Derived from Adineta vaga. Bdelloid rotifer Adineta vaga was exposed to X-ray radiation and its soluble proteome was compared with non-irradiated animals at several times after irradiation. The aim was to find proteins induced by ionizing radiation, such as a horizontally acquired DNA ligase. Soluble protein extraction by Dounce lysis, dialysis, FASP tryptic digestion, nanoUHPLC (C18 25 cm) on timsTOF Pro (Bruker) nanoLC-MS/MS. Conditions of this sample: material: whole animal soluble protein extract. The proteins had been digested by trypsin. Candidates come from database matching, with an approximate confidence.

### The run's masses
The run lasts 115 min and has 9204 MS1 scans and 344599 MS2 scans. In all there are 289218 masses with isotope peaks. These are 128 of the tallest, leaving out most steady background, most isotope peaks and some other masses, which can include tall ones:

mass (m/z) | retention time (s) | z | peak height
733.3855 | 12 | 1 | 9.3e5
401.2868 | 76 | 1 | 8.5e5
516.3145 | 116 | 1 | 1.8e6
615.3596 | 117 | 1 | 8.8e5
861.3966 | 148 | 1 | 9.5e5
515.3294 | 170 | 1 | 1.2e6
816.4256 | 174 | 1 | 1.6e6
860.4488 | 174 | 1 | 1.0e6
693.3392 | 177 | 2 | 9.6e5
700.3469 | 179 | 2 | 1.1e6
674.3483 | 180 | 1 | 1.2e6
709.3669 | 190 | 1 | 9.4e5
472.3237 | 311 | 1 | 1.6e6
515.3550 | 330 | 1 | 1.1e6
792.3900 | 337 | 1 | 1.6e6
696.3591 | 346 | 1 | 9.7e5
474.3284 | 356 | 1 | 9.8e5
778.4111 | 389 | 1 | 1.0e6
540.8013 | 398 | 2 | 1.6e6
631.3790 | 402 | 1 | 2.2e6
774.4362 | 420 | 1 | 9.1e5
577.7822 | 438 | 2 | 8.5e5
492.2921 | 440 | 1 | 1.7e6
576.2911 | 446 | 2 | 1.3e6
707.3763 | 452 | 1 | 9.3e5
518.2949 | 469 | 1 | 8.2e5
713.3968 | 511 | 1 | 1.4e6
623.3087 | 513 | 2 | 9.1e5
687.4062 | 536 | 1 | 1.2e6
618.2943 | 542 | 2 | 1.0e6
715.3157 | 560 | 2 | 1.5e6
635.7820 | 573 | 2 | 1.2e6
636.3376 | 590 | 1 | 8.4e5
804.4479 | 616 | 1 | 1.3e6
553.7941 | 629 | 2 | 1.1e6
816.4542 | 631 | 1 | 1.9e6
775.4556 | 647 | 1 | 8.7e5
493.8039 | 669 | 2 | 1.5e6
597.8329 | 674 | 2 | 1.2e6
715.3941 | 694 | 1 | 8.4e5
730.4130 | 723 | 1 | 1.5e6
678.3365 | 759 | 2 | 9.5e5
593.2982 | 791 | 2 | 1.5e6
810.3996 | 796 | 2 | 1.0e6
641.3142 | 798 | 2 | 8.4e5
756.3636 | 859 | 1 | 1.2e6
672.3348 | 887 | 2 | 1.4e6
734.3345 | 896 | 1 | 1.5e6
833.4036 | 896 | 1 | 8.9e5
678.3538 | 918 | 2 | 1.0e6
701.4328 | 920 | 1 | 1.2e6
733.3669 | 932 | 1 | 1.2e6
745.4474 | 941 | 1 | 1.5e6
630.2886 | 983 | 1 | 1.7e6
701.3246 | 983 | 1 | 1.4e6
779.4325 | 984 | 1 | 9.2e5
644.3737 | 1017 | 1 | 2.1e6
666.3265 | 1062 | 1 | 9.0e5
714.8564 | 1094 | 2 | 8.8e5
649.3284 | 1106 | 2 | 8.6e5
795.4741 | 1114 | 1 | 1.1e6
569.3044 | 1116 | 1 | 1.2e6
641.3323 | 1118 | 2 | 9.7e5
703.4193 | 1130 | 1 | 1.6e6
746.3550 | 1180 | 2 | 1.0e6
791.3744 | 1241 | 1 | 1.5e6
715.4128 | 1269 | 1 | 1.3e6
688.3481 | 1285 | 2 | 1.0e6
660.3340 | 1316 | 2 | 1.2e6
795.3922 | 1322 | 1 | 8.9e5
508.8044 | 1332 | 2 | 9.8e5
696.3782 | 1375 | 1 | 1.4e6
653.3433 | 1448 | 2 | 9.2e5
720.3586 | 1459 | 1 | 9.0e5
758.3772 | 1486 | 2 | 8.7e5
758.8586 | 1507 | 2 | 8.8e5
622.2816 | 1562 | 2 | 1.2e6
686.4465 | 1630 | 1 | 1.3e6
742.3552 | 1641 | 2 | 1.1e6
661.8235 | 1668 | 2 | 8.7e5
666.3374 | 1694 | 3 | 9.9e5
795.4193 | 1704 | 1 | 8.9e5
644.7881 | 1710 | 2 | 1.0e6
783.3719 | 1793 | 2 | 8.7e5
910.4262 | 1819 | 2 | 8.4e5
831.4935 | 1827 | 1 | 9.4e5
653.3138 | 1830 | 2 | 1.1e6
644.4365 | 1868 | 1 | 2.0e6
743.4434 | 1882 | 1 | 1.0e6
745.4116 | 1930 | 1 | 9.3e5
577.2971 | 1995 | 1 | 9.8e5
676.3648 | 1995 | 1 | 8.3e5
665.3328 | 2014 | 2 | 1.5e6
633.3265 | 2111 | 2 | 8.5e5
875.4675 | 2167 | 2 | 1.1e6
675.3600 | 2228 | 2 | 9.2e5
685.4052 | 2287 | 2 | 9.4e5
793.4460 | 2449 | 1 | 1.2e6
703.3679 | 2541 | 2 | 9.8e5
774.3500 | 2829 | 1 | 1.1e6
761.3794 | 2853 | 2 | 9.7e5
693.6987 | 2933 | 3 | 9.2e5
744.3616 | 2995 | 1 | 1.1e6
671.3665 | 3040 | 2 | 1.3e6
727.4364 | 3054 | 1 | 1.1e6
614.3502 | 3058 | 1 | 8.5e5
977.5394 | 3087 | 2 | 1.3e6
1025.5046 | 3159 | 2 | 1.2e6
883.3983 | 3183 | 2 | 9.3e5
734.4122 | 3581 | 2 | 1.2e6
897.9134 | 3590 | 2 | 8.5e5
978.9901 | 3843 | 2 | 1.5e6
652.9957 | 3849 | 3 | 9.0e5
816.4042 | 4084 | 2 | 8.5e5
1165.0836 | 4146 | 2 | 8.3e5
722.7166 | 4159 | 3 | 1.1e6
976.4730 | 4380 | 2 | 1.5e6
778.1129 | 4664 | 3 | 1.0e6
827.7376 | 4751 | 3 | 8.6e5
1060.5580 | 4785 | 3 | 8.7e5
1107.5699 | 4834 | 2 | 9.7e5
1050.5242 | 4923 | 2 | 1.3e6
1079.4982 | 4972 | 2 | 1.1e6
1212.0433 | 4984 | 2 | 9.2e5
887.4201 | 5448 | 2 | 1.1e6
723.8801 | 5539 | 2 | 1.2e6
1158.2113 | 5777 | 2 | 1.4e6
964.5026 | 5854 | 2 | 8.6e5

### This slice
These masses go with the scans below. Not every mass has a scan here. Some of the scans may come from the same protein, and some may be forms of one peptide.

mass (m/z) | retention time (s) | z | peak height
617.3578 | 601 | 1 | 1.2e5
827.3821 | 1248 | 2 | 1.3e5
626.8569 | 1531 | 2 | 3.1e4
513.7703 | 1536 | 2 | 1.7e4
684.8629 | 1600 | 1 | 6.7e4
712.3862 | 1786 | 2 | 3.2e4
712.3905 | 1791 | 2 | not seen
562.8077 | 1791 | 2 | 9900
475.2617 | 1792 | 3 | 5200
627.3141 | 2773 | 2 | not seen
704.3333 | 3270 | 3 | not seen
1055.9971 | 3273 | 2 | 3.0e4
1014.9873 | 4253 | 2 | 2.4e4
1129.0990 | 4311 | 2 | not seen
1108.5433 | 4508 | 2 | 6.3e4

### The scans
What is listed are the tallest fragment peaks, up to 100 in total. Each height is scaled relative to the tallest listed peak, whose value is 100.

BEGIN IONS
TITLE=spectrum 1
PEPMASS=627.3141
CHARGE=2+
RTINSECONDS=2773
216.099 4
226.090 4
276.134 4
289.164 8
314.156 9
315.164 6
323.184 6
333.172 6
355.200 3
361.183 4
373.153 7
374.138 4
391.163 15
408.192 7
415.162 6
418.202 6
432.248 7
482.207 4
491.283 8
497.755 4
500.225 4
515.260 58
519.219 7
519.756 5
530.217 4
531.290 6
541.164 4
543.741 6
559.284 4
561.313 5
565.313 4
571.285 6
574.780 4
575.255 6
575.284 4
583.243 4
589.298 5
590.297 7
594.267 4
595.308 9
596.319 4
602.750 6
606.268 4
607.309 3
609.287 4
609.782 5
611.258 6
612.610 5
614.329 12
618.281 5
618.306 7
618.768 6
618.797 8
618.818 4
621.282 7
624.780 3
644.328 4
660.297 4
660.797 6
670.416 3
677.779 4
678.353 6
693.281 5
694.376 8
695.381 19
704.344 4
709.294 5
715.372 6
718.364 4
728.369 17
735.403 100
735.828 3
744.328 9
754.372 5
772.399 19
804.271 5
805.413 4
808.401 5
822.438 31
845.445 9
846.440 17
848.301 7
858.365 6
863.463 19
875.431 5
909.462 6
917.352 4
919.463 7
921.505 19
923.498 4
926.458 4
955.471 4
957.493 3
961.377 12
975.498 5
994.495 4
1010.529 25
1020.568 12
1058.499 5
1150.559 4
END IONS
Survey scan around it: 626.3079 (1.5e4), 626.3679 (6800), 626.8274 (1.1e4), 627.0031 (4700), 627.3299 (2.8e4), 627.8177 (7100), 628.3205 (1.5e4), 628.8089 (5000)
Matched peaks:
491.283 y5
735.403 y7
863.463 y8
1010.529 y9
391.163 b3
519.219 b4
845.445 y8-H2O
846.440 y8-NH3
373.153 b3-H2O
374.138 b3-NH3
216.099 a2
618.306 precursor-H2O++
618.797 precursor-NH3++
589.298 int(PFSGSI)
Rank 1: NEFQPFSGSIK 75%
From: Actin-interacting protein 1 (JYZ213_LOCUS25626, A0A819GEQ4, Adineta steineri), if the peptide is right
Another precursor seems to contribute: MTVVQVYVGEK/2 at m/z 626.83, with y4 432.248, y5 595.308, y6 694.376, y7 822.438, y8 921.505, y9 1020.568

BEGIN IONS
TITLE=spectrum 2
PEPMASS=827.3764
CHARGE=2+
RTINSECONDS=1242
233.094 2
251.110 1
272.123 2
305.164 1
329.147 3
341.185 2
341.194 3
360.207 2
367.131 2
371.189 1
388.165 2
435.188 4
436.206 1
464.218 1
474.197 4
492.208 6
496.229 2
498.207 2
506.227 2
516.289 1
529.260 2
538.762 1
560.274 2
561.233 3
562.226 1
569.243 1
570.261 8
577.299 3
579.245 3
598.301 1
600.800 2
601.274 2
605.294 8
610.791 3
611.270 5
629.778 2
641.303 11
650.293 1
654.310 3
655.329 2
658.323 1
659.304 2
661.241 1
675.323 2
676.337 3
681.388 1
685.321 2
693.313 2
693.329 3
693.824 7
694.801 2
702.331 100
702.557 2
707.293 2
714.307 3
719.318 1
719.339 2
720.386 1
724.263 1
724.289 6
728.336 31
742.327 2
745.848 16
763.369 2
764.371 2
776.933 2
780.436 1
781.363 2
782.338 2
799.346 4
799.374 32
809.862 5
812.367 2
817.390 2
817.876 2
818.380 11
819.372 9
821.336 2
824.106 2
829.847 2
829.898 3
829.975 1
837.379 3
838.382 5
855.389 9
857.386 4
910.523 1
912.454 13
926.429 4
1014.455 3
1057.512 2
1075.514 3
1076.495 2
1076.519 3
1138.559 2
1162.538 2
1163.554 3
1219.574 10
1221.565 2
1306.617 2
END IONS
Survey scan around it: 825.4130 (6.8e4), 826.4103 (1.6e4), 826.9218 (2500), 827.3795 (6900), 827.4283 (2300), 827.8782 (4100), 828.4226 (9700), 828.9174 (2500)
Matched peaks:
341.194 y3
570.261 y5
641.303 y6
728.336 y7
799.374 y8
912.454 y9
1075.514 y10
1162.538 y11
1219.574 y12
1306.617 y13
702.331 y14++
745.848 y15++
435.188 b4
492.208 b5
579.245 b6
855.389 b8
926.429 b9
781.363 y8-H2O
782.338 y8-NH3
1057.512 y10-H2O
529.260 y10-H2O++
693.329 y14-H2O++
693.824 y14-NH3++
233.094 b2-H2O
474.197 b5-H2O
561.233 b6-H2O
724.289 b7-H2O
837.379 b8-H2O
464.218 a5
818.380 precursor-H2O++
272.123 int(SPS)
329.147 int(SPSG)
605.294 int(PSGSYI)
1076.519 y10 13C
Rank 1: YSPSGSYIASADNHGK 99%
From: Actin-interacting protein 1 (JYZ213_LOCUS25626, A0A819GEQ4, Adineta steineri)

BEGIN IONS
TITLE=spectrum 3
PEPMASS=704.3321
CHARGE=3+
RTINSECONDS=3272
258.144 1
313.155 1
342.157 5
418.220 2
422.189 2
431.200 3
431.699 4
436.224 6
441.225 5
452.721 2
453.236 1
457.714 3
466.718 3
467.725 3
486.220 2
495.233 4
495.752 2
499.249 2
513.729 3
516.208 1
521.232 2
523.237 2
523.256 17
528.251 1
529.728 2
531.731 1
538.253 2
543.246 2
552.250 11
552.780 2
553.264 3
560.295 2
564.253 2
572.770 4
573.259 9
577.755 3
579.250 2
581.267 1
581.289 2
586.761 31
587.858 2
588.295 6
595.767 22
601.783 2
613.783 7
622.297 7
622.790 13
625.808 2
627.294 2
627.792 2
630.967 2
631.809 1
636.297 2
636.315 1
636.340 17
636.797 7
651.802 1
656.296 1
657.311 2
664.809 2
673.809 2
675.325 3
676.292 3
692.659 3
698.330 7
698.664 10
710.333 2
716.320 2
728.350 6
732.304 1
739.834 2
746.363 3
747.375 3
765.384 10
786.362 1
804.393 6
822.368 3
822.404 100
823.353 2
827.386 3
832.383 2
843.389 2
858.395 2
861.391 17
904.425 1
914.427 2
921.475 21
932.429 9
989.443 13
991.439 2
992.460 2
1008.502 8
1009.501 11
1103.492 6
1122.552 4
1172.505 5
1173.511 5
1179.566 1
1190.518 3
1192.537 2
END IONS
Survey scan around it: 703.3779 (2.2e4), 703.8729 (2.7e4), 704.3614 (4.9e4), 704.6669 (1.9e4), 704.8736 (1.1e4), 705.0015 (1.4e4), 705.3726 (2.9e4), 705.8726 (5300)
Matched peaks:
436.224 y4
523.256 y5
636.340 y6
765.384 y7
822.404 y8
921.475 y9
1008.502 y10
1122.552 y11
1179.566 y12
625.808 y13++
342.157 b3
441.225 b4
588.295 b5
675.325 b6
746.363 b7
861.391 b8
431.200 b8++
932.429 b9
466.718 b9++
989.443 b10
495.233 b10++
1103.492 b11
552.250 b11++
1190.518 b12
595.767 b12++
673.809 b14++
747.375 y7-H2O
804.393 y8-H2O
452.721 y9-NH3++
495.752 y10-H2O++
553.264 y11-NH3++
581.289 y12-H2O++
710.333 y15-NH3++
657.311 b6-H2O
728.350 b7-H2O
843.389 b8-H2O
422.189 b8-H2O++
914.427 b9-H2O
457.714 b9-H2O++
486.220 b10-H2O++
543.246 b11-H2O++
1172.505 b12-H2O
586.761 b12-H2O++
636.297 b13-H2O++
664.809 b14-H2O++
786.362 b16-NH3++
858.395 b18-NH3++
560.295 a5
698.330 precursor-H2O+++
698.664 precursor-NH3+++
258.144 int(ISG)
1173.511 b12-H2O 13C
Rank 1: FGHVFSADAGNSVGEISGMTK 99%
From: Actin-interacting protein 1 (JYZ213_LOCUS25626, A0A819GEQ4, Adineta steineri)

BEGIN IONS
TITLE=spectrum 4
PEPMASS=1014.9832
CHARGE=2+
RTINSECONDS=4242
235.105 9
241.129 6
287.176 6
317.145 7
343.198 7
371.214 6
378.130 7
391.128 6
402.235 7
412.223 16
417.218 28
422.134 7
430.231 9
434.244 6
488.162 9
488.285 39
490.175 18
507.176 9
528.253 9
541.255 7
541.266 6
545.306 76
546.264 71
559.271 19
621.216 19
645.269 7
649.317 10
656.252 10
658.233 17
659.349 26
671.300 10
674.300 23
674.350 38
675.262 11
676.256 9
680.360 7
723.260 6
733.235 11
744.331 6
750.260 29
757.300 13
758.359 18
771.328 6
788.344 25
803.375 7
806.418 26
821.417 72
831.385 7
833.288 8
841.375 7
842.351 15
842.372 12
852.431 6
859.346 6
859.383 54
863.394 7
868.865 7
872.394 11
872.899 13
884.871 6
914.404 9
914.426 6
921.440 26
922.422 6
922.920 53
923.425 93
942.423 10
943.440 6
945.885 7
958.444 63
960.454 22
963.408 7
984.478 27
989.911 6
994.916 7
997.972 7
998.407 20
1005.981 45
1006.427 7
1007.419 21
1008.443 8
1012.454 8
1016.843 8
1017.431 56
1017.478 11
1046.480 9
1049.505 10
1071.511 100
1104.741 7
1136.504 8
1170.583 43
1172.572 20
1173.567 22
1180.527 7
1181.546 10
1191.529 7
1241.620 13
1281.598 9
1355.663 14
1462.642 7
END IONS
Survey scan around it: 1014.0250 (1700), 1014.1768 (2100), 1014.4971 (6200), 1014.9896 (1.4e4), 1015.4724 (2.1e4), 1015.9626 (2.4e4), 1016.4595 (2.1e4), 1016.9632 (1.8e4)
Matched peaks: no assignments
Rank 1: no reliable match

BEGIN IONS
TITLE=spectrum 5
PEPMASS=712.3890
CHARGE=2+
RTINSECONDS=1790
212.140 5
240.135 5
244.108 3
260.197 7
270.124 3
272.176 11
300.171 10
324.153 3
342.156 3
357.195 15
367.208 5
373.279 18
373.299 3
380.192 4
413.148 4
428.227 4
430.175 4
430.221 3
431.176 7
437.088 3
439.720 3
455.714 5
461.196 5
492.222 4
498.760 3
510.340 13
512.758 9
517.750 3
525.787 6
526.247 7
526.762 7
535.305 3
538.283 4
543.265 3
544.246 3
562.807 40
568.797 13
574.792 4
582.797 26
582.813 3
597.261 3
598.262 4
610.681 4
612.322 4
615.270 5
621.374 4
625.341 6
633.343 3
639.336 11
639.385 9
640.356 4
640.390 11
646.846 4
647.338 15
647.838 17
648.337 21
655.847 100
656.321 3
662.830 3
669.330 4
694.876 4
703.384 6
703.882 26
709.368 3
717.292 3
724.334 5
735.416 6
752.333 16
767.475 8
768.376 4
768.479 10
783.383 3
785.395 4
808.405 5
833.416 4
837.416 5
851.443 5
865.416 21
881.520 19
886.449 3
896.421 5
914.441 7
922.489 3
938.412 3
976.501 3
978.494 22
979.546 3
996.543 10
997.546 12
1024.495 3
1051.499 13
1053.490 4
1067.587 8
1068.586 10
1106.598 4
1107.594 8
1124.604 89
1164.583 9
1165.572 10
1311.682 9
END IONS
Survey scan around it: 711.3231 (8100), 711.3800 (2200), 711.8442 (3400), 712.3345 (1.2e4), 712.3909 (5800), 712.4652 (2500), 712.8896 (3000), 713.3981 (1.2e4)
Matched peaks:
260.197 y2
373.279 y3
510.340 y4
639.385 y5
767.475 y6
881.520 y7
996.543 y8
1067.587 y9
1124.604 y10
562.807 y10++
655.847 y11++
300.171 b2
357.195 b3
428.227 b4
785.395 b7
914.441 b8
1051.499 b9
526.247 b9++
1164.583 b10
582.797 b10++
639.336 b11++
621.374 y5-H2O
525.787 y9-NH3++
1106.598 y10-H2O
1107.594 y10-NH3
646.846 y11-H2O++
647.338 y11-NH3++
768.376 b7-NH3
896.421 b8-H2O
272.176 a2
886.449 a8
703.384 precursor-H2O++
703.882 precursor-NH3++
244.108 int(WG)
380.192 int(EHL)
430.175 int(WGAD)
647.838 y11-NH3++ 13C
648.337 y11-NH3++ 13C2
997.546 y8 13C
1068.586 y9 13C
Rank 1: IWGADNKEHLLK 99%
From: Actin-interacting protein 1 (JYZ213_LOCUS25626, A0A819GEQ4, Adineta steineri)

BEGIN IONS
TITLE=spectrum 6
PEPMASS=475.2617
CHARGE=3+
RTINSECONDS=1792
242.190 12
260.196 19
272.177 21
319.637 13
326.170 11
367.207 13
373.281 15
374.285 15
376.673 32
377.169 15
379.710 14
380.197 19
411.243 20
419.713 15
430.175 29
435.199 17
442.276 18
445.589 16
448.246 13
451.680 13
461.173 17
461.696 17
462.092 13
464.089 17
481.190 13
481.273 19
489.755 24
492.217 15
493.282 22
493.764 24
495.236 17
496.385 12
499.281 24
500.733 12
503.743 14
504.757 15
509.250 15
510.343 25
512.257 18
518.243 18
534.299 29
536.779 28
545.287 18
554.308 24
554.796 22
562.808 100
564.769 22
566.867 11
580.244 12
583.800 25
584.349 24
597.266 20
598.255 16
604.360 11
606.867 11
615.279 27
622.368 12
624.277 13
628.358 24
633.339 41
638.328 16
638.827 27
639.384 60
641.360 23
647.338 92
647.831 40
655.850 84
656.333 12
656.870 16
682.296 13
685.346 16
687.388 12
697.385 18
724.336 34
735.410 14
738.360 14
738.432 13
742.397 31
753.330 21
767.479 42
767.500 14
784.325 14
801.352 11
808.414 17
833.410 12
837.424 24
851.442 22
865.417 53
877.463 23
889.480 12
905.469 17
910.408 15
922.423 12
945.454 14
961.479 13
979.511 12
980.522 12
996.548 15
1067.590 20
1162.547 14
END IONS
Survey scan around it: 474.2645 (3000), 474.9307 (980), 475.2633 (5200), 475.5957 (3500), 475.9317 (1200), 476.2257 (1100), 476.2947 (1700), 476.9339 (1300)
Same neutral mass as scan 5, in a different charge state and at about the same time. Shared peaks include scan 5's y3, y4, y5, y6, y8, y9, y10++ and y11++.
Matched peaks:
260.196 y2
373.281 y3
510.343 y4
639.384 y5
767.479 y6
996.548 y8
1067.590 y9
534.299 y9++
562.808 y10++
655.850 y11++
979.511 y8-NH3
647.338 y11-NH3++
272.177 a2
380.197 int(EHL)
430.175 int(WGAD)
493.282 int(EHLL)
509.250 int(NKEH)
980.522 y8-NH3 13C
Rank 1: IWGADNKEHLLK 99%
From: Actin-interacting protein 1 (JYZ213_LOCUS25626, A0A819GEQ4, Adineta steineri)

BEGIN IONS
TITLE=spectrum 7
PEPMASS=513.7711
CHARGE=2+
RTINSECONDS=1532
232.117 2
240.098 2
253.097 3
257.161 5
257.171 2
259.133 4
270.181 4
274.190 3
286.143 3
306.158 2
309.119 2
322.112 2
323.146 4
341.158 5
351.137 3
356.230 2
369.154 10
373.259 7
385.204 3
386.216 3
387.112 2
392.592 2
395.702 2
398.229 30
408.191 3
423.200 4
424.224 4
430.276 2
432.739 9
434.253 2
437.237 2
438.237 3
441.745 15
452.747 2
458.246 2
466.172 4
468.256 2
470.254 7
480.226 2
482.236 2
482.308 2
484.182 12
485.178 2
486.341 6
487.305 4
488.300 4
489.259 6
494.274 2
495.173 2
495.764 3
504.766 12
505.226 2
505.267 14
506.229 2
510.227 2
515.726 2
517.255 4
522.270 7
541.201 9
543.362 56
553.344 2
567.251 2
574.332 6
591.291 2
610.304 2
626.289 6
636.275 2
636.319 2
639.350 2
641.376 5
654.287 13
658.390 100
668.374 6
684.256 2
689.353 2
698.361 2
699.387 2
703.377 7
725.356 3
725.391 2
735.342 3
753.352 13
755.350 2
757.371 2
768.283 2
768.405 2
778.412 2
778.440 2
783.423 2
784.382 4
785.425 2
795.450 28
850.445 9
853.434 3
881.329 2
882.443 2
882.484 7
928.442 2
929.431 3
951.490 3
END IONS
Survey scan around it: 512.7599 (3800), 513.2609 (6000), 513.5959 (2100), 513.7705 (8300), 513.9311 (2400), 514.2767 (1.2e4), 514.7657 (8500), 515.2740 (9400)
Matched peaks:
274.190 y2
373.259 y3
486.341 y4
543.362 y5
658.390 y6
795.450 y7
398.229 y7++
882.484 y8
441.745 y8++
470.254 y9++
369.154 b4
484.182 b5
541.201 b6
654.287 b7
753.352 b8
257.161 y2-NH3
356.230 y3-NH3
432.739 y8-H2O++
466.172 b5-H2O
636.275 b7-H2O
735.342 b8-H2O
341.158 a4
626.289 a7
725.356 a8
504.766 precursor-H2O++
270.181 int(GLV)
286.143 int(DGL)
423.200 int(HDGL)
505.267 precursor-H2O++ 13C
Rank 1: SGSHDGLVVR 99%
From: a variant or close relative of Actin-interacting protein 1 (JYZ213_LOCUS25626, A0A819GEQ4, Adineta steineri)

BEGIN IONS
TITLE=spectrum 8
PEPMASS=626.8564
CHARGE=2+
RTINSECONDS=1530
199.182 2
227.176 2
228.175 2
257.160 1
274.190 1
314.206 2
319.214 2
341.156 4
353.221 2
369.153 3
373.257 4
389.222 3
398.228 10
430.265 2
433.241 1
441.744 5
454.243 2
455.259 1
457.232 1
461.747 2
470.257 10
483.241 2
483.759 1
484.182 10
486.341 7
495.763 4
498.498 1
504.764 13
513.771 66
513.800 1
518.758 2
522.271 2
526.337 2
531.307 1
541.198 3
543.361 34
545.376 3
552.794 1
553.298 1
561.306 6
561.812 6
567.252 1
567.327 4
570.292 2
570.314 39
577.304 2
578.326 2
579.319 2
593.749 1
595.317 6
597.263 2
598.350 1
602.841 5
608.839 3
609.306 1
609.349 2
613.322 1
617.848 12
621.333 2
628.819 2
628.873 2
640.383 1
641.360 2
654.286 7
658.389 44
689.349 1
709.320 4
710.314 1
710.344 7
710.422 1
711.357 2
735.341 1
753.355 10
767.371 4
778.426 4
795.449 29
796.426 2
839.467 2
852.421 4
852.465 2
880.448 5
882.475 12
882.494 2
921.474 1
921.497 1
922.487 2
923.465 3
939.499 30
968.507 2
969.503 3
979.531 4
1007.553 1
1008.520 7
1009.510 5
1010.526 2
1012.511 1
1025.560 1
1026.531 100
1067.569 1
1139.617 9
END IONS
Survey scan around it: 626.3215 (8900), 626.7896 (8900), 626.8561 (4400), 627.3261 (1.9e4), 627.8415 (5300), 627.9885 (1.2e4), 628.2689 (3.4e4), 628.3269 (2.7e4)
Compared with scan 7, this peptide measures about 226.17 Da heavier. The peaks in common include scan 7's y4, y5, y6, y7, y7++, y8, y8++ and y9++. Shifted by that mass: that scan's b4 to 595.317 (b6 here), b5 to 710.344 (b7 here), b6 to 767.371 (b8 here), b7 to 880.448 (b9 here), b8 to 979.531 (b10 here).
Matched peaks:
274.190 y2
373.257 y3
486.341 y4
543.361 y5
658.389 y6
795.449 y7
398.228 y7++
882.475 y8
441.744 y8++
939.499 y9
470.257 y9++
1026.531 y10
513.771 y10++
1139.617 y11
570.314 y11++
227.176 b2
314.206 b3
595.317 b6
710.344 b7
767.371 b8
880.448 b9
979.531 b10
257.160 y2-NH3
526.337 y5-NH3
640.383 y6-H2O
641.360 y6-NH3
778.426 y7-NH3
389.222 y7-H2O++
921.497 y9-H2O
922.487 y9-NH3
461.747 y9-NH3++
1008.520 y10-H2O
1009.510 y10-NH3
504.764 y10-H2O++
561.306 y11-H2O++
353.221 b4-H2O
577.304 b6-H2O
199.182 a2
567.327 a6
852.465 a9
617.848 precursor-H2O++
369.153 int(SGSH)
561.812 y11-H2O++ 13C
Rank 1: IISGSHDGLVVR 99%
From: a variant or close relative of Actin-interacting protein 1 (JYZ213_LOCUS25626, A0A819GEQ4, Adineta steineri)

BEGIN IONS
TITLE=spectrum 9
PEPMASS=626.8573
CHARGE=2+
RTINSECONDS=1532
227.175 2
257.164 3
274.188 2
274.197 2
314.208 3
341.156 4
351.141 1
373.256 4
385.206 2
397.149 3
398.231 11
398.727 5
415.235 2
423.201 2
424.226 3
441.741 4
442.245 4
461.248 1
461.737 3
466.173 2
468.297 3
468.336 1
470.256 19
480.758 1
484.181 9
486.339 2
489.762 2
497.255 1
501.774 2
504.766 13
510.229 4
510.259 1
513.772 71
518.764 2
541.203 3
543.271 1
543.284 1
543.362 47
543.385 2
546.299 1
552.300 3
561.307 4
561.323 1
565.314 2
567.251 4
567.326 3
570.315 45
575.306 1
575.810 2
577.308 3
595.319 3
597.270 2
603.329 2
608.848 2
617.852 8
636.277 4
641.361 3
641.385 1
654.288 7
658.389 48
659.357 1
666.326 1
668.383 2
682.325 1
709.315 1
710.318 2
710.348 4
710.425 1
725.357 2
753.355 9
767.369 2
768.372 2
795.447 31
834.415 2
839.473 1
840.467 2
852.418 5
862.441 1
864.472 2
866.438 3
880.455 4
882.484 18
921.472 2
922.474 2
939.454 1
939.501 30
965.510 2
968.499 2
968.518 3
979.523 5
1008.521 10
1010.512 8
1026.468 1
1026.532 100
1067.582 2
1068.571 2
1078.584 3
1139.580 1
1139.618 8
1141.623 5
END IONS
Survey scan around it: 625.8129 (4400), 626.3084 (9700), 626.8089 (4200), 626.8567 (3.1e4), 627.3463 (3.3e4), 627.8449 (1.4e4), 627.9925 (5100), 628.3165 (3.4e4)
The same precursor as scan 8 and at about the same time. The peaks in common include that scan's y8, y8++, y9, y9++, y10, y10++, y11 and y11++.
Matched peaks:
274.188 y2
373.256 y3
486.339 y4
543.362 y5
658.389 y6
795.447 y7
398.231 y7++
882.484 y8
441.741 y8++
939.501 y9
470.256 y9++
1026.532 y10
513.772 y10++
1139.618 y11
570.315 y11++
227.175 b2
314.208 b3
595.319 b6
710.348 b7
767.369 b8
880.455 b9
979.523 b10
1078.584 b11
257.164 y2-NH3
641.361 y6-NH3
864.472 y8-H2O
922.474 y9-NH3
461.248 y9-H2O++
461.737 y9-NH3++
1008.521 y10-H2O
504.766 y10-H2O++
561.307 y11-H2O++
577.308 b6-H2O
862.441 b9-H2O
567.326 a6
617.852 precursor-H2O++
385.206 int(DGLV)
397.149 int(GSHD)
423.201 int(HDGL)
442.245 y8++ 13C
Rank 1: IISGSHDGLVVR 99%
From: a variant or close relative of Actin-interacting protein 1 (JYZ213_LOCUS25626, A0A819GEQ4, Adineta steineri)

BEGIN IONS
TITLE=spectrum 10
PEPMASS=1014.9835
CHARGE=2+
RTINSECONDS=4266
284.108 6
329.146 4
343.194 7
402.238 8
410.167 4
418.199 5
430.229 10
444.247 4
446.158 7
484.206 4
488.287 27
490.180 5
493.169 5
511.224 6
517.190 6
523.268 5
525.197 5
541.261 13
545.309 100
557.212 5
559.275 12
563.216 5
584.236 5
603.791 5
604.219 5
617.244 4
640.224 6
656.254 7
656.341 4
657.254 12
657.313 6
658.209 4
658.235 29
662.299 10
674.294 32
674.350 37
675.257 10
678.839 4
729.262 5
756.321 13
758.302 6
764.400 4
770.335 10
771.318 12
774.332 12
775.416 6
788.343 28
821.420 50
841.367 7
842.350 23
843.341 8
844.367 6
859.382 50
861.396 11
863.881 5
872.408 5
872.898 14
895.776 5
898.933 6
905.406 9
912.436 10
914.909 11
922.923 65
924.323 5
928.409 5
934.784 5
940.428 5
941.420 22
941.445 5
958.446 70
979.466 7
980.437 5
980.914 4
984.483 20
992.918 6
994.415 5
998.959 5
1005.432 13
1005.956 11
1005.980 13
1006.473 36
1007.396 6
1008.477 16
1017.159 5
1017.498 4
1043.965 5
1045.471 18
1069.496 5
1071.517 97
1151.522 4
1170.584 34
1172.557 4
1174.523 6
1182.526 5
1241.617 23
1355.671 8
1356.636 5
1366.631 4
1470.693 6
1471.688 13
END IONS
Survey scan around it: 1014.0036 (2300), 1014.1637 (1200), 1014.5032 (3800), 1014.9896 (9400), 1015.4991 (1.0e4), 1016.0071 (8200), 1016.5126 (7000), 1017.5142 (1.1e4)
Matched peaks: no assignments
Rank 1: unknown

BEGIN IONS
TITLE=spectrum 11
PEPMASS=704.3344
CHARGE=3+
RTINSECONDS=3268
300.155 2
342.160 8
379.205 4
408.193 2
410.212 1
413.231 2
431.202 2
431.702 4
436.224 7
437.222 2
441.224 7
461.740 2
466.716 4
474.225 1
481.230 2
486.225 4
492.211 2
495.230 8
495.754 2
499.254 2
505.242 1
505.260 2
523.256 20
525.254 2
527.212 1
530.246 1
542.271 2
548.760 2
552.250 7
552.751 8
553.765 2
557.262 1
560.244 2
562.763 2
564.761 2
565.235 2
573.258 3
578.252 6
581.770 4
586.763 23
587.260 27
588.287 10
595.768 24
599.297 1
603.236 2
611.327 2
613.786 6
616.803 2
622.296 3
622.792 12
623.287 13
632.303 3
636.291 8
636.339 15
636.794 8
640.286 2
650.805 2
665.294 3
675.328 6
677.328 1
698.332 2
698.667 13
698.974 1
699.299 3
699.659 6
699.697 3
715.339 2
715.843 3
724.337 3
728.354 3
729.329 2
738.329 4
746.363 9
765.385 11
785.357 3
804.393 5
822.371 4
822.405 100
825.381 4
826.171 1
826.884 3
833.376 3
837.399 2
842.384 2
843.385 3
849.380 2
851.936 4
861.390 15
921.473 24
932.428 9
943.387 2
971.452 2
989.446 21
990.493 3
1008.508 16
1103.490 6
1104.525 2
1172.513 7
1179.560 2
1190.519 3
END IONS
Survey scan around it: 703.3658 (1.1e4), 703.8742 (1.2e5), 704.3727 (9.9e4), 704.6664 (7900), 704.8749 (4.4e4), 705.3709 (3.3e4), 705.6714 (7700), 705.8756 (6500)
The same precursor as scan 3 and at about the same time. Shared peaks include that scan's y4, y5, y6, y7, y8, y9, y10 and y12.
Matched peaks:
379.205 y3
436.224 y4
523.256 y5
636.339 y6
765.385 y7
822.405 y8
921.473 y9
1008.508 y10
1179.560 y12
342.160 b3
441.224 b4
588.287 b5
675.328 b6
746.363 b7
861.390 b8
431.202 b8++
932.428 b9
466.716 b9++
989.446 b10
495.230 b10++
1103.490 b11
552.250 b11++
1190.519 b12
595.768 b12++
738.329 b15++
505.242 y5-H2O
804.393 y8-H2O
990.493 y10-H2O
495.754 y10-H2O++
1104.525 y11-H2O
581.770 y12-NH3++
616.803 y13-H2O++
826.884 y17-H2O++
728.354 b7-H2O
843.385 b8-H2O
971.452 b10-H2O
486.225 b10-H2O++
1172.513 b12-H2O
586.763 b12-H2O++
587.260 b12-NH3++
636.291 b13-H2O++
636.794 b13-NH3++
665.294 b14-NH3++
729.329 b15-H2O++
413.231 a4
698.332 precursor-H2O+++
698.667 precursor-NH3+++
300.155 int(GEI)
552.751 b11++ 13C
Rank 1: FGHVFSADAGNSVGEISGMTK 99%
From: Actin-interacting protein 1 (JYZ213_LOCUS25626, A0A819GEQ4, Adineta steineri)

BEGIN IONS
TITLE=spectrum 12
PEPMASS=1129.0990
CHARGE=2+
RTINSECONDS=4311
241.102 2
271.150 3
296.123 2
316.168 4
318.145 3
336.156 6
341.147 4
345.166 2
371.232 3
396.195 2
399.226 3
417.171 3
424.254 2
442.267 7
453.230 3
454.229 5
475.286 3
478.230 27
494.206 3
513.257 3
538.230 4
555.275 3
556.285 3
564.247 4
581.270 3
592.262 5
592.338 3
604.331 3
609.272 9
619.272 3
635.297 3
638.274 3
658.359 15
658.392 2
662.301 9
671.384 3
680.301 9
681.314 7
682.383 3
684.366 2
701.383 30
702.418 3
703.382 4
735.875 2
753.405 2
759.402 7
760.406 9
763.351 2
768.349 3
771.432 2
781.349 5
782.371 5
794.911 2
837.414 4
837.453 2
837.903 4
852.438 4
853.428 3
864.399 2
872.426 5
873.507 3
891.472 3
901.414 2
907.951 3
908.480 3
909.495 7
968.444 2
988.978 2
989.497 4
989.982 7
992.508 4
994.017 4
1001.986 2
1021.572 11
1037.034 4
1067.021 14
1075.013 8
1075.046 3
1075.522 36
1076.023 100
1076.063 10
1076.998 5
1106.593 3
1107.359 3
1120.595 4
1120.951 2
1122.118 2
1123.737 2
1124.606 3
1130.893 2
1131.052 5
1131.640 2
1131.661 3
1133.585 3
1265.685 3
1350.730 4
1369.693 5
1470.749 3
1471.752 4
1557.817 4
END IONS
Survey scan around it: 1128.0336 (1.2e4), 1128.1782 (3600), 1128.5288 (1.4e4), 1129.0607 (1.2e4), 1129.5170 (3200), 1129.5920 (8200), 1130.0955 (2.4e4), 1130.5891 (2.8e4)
Matched peaks:
475.286 y4
604.331 y5
701.383 y6
992.508 y8
1037.034 y18++
371.232 b4
442.267 b5
771.432 b8
908.480 b9
1021.572 b10
1265.685 b12
684.366 y6-NH3
424.254 b5-H2O
753.405 b8-H2O
1120.595 precursor-NH3++
Rank 1: LASVAIDTHLMIYQPENITK 90%
From: a variant or close relative of Actin-interacting protein 1 (JYZ213_LOCUS25626, A0A819GEQ4, Adineta steineri)

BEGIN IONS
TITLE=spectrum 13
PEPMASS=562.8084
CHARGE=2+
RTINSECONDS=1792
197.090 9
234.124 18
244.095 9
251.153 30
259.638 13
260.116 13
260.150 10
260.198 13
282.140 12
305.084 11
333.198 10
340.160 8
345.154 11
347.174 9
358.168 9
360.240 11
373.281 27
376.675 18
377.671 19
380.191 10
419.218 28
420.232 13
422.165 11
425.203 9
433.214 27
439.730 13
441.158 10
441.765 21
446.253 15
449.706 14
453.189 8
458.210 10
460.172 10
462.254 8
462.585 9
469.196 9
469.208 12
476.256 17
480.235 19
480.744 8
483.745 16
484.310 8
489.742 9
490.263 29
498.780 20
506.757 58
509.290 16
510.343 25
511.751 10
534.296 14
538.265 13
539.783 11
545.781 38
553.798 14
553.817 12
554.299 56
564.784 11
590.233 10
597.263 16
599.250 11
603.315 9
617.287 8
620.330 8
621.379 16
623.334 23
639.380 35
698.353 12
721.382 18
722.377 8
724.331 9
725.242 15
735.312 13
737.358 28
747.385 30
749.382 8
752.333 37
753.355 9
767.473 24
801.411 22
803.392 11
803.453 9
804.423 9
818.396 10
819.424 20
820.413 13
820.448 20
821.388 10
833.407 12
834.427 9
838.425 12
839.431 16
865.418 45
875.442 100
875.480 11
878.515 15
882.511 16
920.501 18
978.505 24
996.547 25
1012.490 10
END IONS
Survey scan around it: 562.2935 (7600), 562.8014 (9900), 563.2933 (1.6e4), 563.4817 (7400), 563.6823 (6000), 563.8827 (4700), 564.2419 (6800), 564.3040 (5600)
Against scan 6, this peptide measures about 299.16 Da lighter. Recurring here: scan 6's y2, y3, y4, y5, y6, y8 and y9++.
Matched peaks:
260.198 y2
373.281 y3
510.343 y4
639.380 y5
767.473 y6
996.547 y8
498.780 y8++
534.296 y9++
244.095 b3
752.333 b7
376.675 b7++
865.418 b8
433.214 b8++
978.505 b9
621.379 y5-H2O
490.263 y8-NH3++
469.208 b5-NH3
597.263 b6-H2O
735.312 b7-NH3
480.744 b9-H2O++
553.798 precursor-H2O++
554.299 precursor-NH3++
Rank 1: GADNKEHLLK 99%
From: Actin-interacting protein 1 (JYZ213_LOCUS25626, A0A819GEQ4, Adineta steineri)

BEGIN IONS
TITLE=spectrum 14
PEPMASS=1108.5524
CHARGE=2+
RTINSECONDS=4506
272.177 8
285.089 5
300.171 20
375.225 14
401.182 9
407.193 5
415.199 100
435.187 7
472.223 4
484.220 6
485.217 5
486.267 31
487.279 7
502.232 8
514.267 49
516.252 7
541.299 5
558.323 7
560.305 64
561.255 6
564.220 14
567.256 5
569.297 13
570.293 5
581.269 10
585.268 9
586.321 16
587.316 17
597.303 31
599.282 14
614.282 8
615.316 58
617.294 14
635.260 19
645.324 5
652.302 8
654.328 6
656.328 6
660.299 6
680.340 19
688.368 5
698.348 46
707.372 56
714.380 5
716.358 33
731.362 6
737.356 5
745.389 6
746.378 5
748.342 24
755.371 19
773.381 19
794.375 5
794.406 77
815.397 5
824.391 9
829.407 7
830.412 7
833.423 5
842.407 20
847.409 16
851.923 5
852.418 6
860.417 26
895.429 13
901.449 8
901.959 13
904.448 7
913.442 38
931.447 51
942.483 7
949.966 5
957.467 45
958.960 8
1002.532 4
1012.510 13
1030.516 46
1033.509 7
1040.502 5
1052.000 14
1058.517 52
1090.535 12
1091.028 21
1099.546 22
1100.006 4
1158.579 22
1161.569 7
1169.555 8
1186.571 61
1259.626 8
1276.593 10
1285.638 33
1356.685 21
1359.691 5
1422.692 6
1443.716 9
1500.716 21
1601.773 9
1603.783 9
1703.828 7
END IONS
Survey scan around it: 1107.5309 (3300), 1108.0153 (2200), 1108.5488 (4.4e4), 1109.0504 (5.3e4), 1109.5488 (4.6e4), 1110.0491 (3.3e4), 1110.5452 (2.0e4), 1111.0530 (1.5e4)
Matched peaks: no assignments
Rank 1: no peptide assigned

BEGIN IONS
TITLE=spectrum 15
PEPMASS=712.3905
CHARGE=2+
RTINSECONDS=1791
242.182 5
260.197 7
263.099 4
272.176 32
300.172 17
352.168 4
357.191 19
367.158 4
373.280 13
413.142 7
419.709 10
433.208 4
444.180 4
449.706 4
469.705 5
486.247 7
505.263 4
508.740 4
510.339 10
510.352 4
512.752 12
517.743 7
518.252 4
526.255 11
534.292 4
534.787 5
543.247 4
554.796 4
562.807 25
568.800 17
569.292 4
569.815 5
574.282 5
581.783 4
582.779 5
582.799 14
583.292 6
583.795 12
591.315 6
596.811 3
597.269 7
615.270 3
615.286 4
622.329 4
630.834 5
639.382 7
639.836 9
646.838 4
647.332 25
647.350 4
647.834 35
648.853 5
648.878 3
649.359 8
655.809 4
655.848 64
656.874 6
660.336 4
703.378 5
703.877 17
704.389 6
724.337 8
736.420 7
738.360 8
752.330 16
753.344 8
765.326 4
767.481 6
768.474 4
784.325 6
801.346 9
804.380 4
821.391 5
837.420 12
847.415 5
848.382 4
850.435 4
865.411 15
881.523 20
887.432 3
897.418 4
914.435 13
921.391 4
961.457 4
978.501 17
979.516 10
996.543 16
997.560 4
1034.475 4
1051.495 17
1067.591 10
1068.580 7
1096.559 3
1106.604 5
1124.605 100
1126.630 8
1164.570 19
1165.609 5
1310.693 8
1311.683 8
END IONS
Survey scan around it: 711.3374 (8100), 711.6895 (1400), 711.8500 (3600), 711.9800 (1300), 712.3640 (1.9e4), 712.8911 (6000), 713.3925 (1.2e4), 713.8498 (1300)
The same precursor as scan 5 and at about the same time. Recurring here: that scan's y5, y6, y7, y8, y9, y10, y10++ and y11++.
Matched peaks:
260.197 y2
373.280 y3
510.339 y4
639.382 y5
767.481 y6
881.523 y7
996.543 y8
1067.591 y9
534.292 y9++
1124.605 y10
562.807 y10++
1310.693 y11
655.848 y11++
300.172 b2
357.191 b3
543.247 b5
914.435 b8
1051.495 b9
526.255 b9++
1164.570 b10
582.799 b10++
979.516 y8-NH3
1106.604 y10-H2O
646.838 y11-H2O++
647.332 y11-NH3++
897.418 b8-NH3
1034.475 b9-NH3
517.743 b9-NH3++
574.282 b10-NH3++
630.834 b11-NH3++
272.176 a2
703.378 precursor-H2O++
703.877 precursor-NH3++
647.834 y11-NH3++ 13C
Rank 1: IWGADNKEHLLK 99%
From: Actin-interacting protein 1 (JYZ213_LOCUS25626, A0A819GEQ4, Adineta steineri)

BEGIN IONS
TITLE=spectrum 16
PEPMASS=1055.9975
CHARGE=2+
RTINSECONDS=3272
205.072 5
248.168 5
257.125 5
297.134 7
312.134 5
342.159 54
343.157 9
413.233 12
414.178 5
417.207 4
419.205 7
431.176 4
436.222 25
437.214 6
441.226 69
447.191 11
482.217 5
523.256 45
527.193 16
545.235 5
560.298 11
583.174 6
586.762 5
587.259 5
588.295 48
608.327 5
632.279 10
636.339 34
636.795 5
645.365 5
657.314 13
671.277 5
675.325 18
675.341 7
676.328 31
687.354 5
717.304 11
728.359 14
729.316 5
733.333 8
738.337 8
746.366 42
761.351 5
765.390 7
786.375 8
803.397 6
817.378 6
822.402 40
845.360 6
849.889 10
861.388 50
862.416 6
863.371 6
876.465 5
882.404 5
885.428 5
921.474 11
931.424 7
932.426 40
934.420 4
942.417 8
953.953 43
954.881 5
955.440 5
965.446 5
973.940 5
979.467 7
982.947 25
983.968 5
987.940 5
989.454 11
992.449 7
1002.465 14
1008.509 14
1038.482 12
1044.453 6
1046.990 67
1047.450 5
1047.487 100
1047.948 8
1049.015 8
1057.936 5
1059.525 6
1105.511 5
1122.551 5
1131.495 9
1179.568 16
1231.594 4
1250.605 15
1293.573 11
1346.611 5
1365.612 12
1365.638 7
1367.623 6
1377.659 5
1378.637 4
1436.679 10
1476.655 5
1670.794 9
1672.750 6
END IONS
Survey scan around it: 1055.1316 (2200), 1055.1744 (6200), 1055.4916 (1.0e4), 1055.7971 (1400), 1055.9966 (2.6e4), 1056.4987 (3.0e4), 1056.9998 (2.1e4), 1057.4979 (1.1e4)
Same neutral mass as scan 11, at another charge and at about the same time. Recurring here: scan 11's y4, y5, y6, y7, y8, y9, y10 and y12.
Matched peaks:
436.222 y4
523.256 y5
636.339 y6
765.390 y7
822.402 y8
921.474 y9
1008.509 y10
1122.551 y11
1179.568 y12
1250.605 y13
1365.638 y14
1436.679 y15
1670.794 y17
885.428 y18++
953.953 y19++
342.159 b3
441.226 b4
588.295 b5
675.325 b6
746.366 b7
861.388 b8
932.426 b9
989.454 b10
1346.611 b14
738.337 b15++
982.947 b20++
1105.511 y11-NH3
657.314 b6-H2O
728.359 b7-H2O
586.762 b12-H2O++
587.259 b12-NH3++
636.795 b13-NH3++
729.316 b15-H2O++
786.375 b16-NH3++
973.940 b20-H2O++
413.233 a4
560.298 a5
1046.990 precursor-H2O++
1047.487 precursor-NH3++
Rank 1: FGHVFSADAGNSVGEISGMTK 99%
From: Actin-interacting protein 1 (JYZ213_LOCUS25626, A0A819GEQ4, Adineta steineri)
Another precursor seems to contribute: ANNFNATFVEANNTYYTR/2 at m/z 1055.49, with b6 632.279, b7 733.333, y7 931.424, b9 979.467, y8 1002.465

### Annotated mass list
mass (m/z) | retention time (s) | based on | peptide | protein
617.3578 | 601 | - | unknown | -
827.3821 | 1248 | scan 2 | YSPSGSYIASADNHGK | Actin-interacting protein 1 (A0A819GEQ4)
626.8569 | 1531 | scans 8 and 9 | IISGSHDGLVVR | a variant or close relative of Actin-interacting protein 1 (A0A819GEQ4)
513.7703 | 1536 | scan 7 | SGSHDGLVVR | a variant or close relative of Actin-interacting protein 1 (A0A819GEQ4)
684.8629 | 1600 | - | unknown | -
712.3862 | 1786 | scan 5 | IWGADNKEHLLK | Actin-interacting protein 1 (A0A819GEQ4)
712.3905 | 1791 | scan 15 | IWGADNKEHLLK | Actin-interacting protein 1 (A0A819GEQ4)
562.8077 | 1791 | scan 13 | GADNKEHLLK | Actin-interacting protein 1 (A0A819GEQ4)
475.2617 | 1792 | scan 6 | IWGADNKEHLLK | Actin-interacting protein 1 (A0A819GEQ4)
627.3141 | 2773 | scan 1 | NEFQPFSGSIK (uncertain) | Actin-interacting protein 1 (A0A819GEQ4), if the peptide is right
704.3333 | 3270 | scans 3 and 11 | FGHVFSADAGNSVGEISGMTK | Actin-interacting protein 1 (A0A819GEQ4)
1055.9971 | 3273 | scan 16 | FGHVFSADAGNSVGEISGMTK | Actin-interacting protein 1 (A0A819GEQ4)
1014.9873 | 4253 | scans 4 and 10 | unknown | -
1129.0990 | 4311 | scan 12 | LASVAIDTHLMIYQPENITK | a variant or close relative of Actin-interacting protein 1 (A0A819GEQ4)
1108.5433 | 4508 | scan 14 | unknown | -

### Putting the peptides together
- Scans 2, 3, 5, 6, 7, 8, 9, 11, 12, 13, 15 and 16: 7 peptides of Actin-interacting protein 1 (JYZ213_LOCUS25626, A0A819GEQ4, Adineta steineri) or of its close relatives. Scan 1 may belong here too.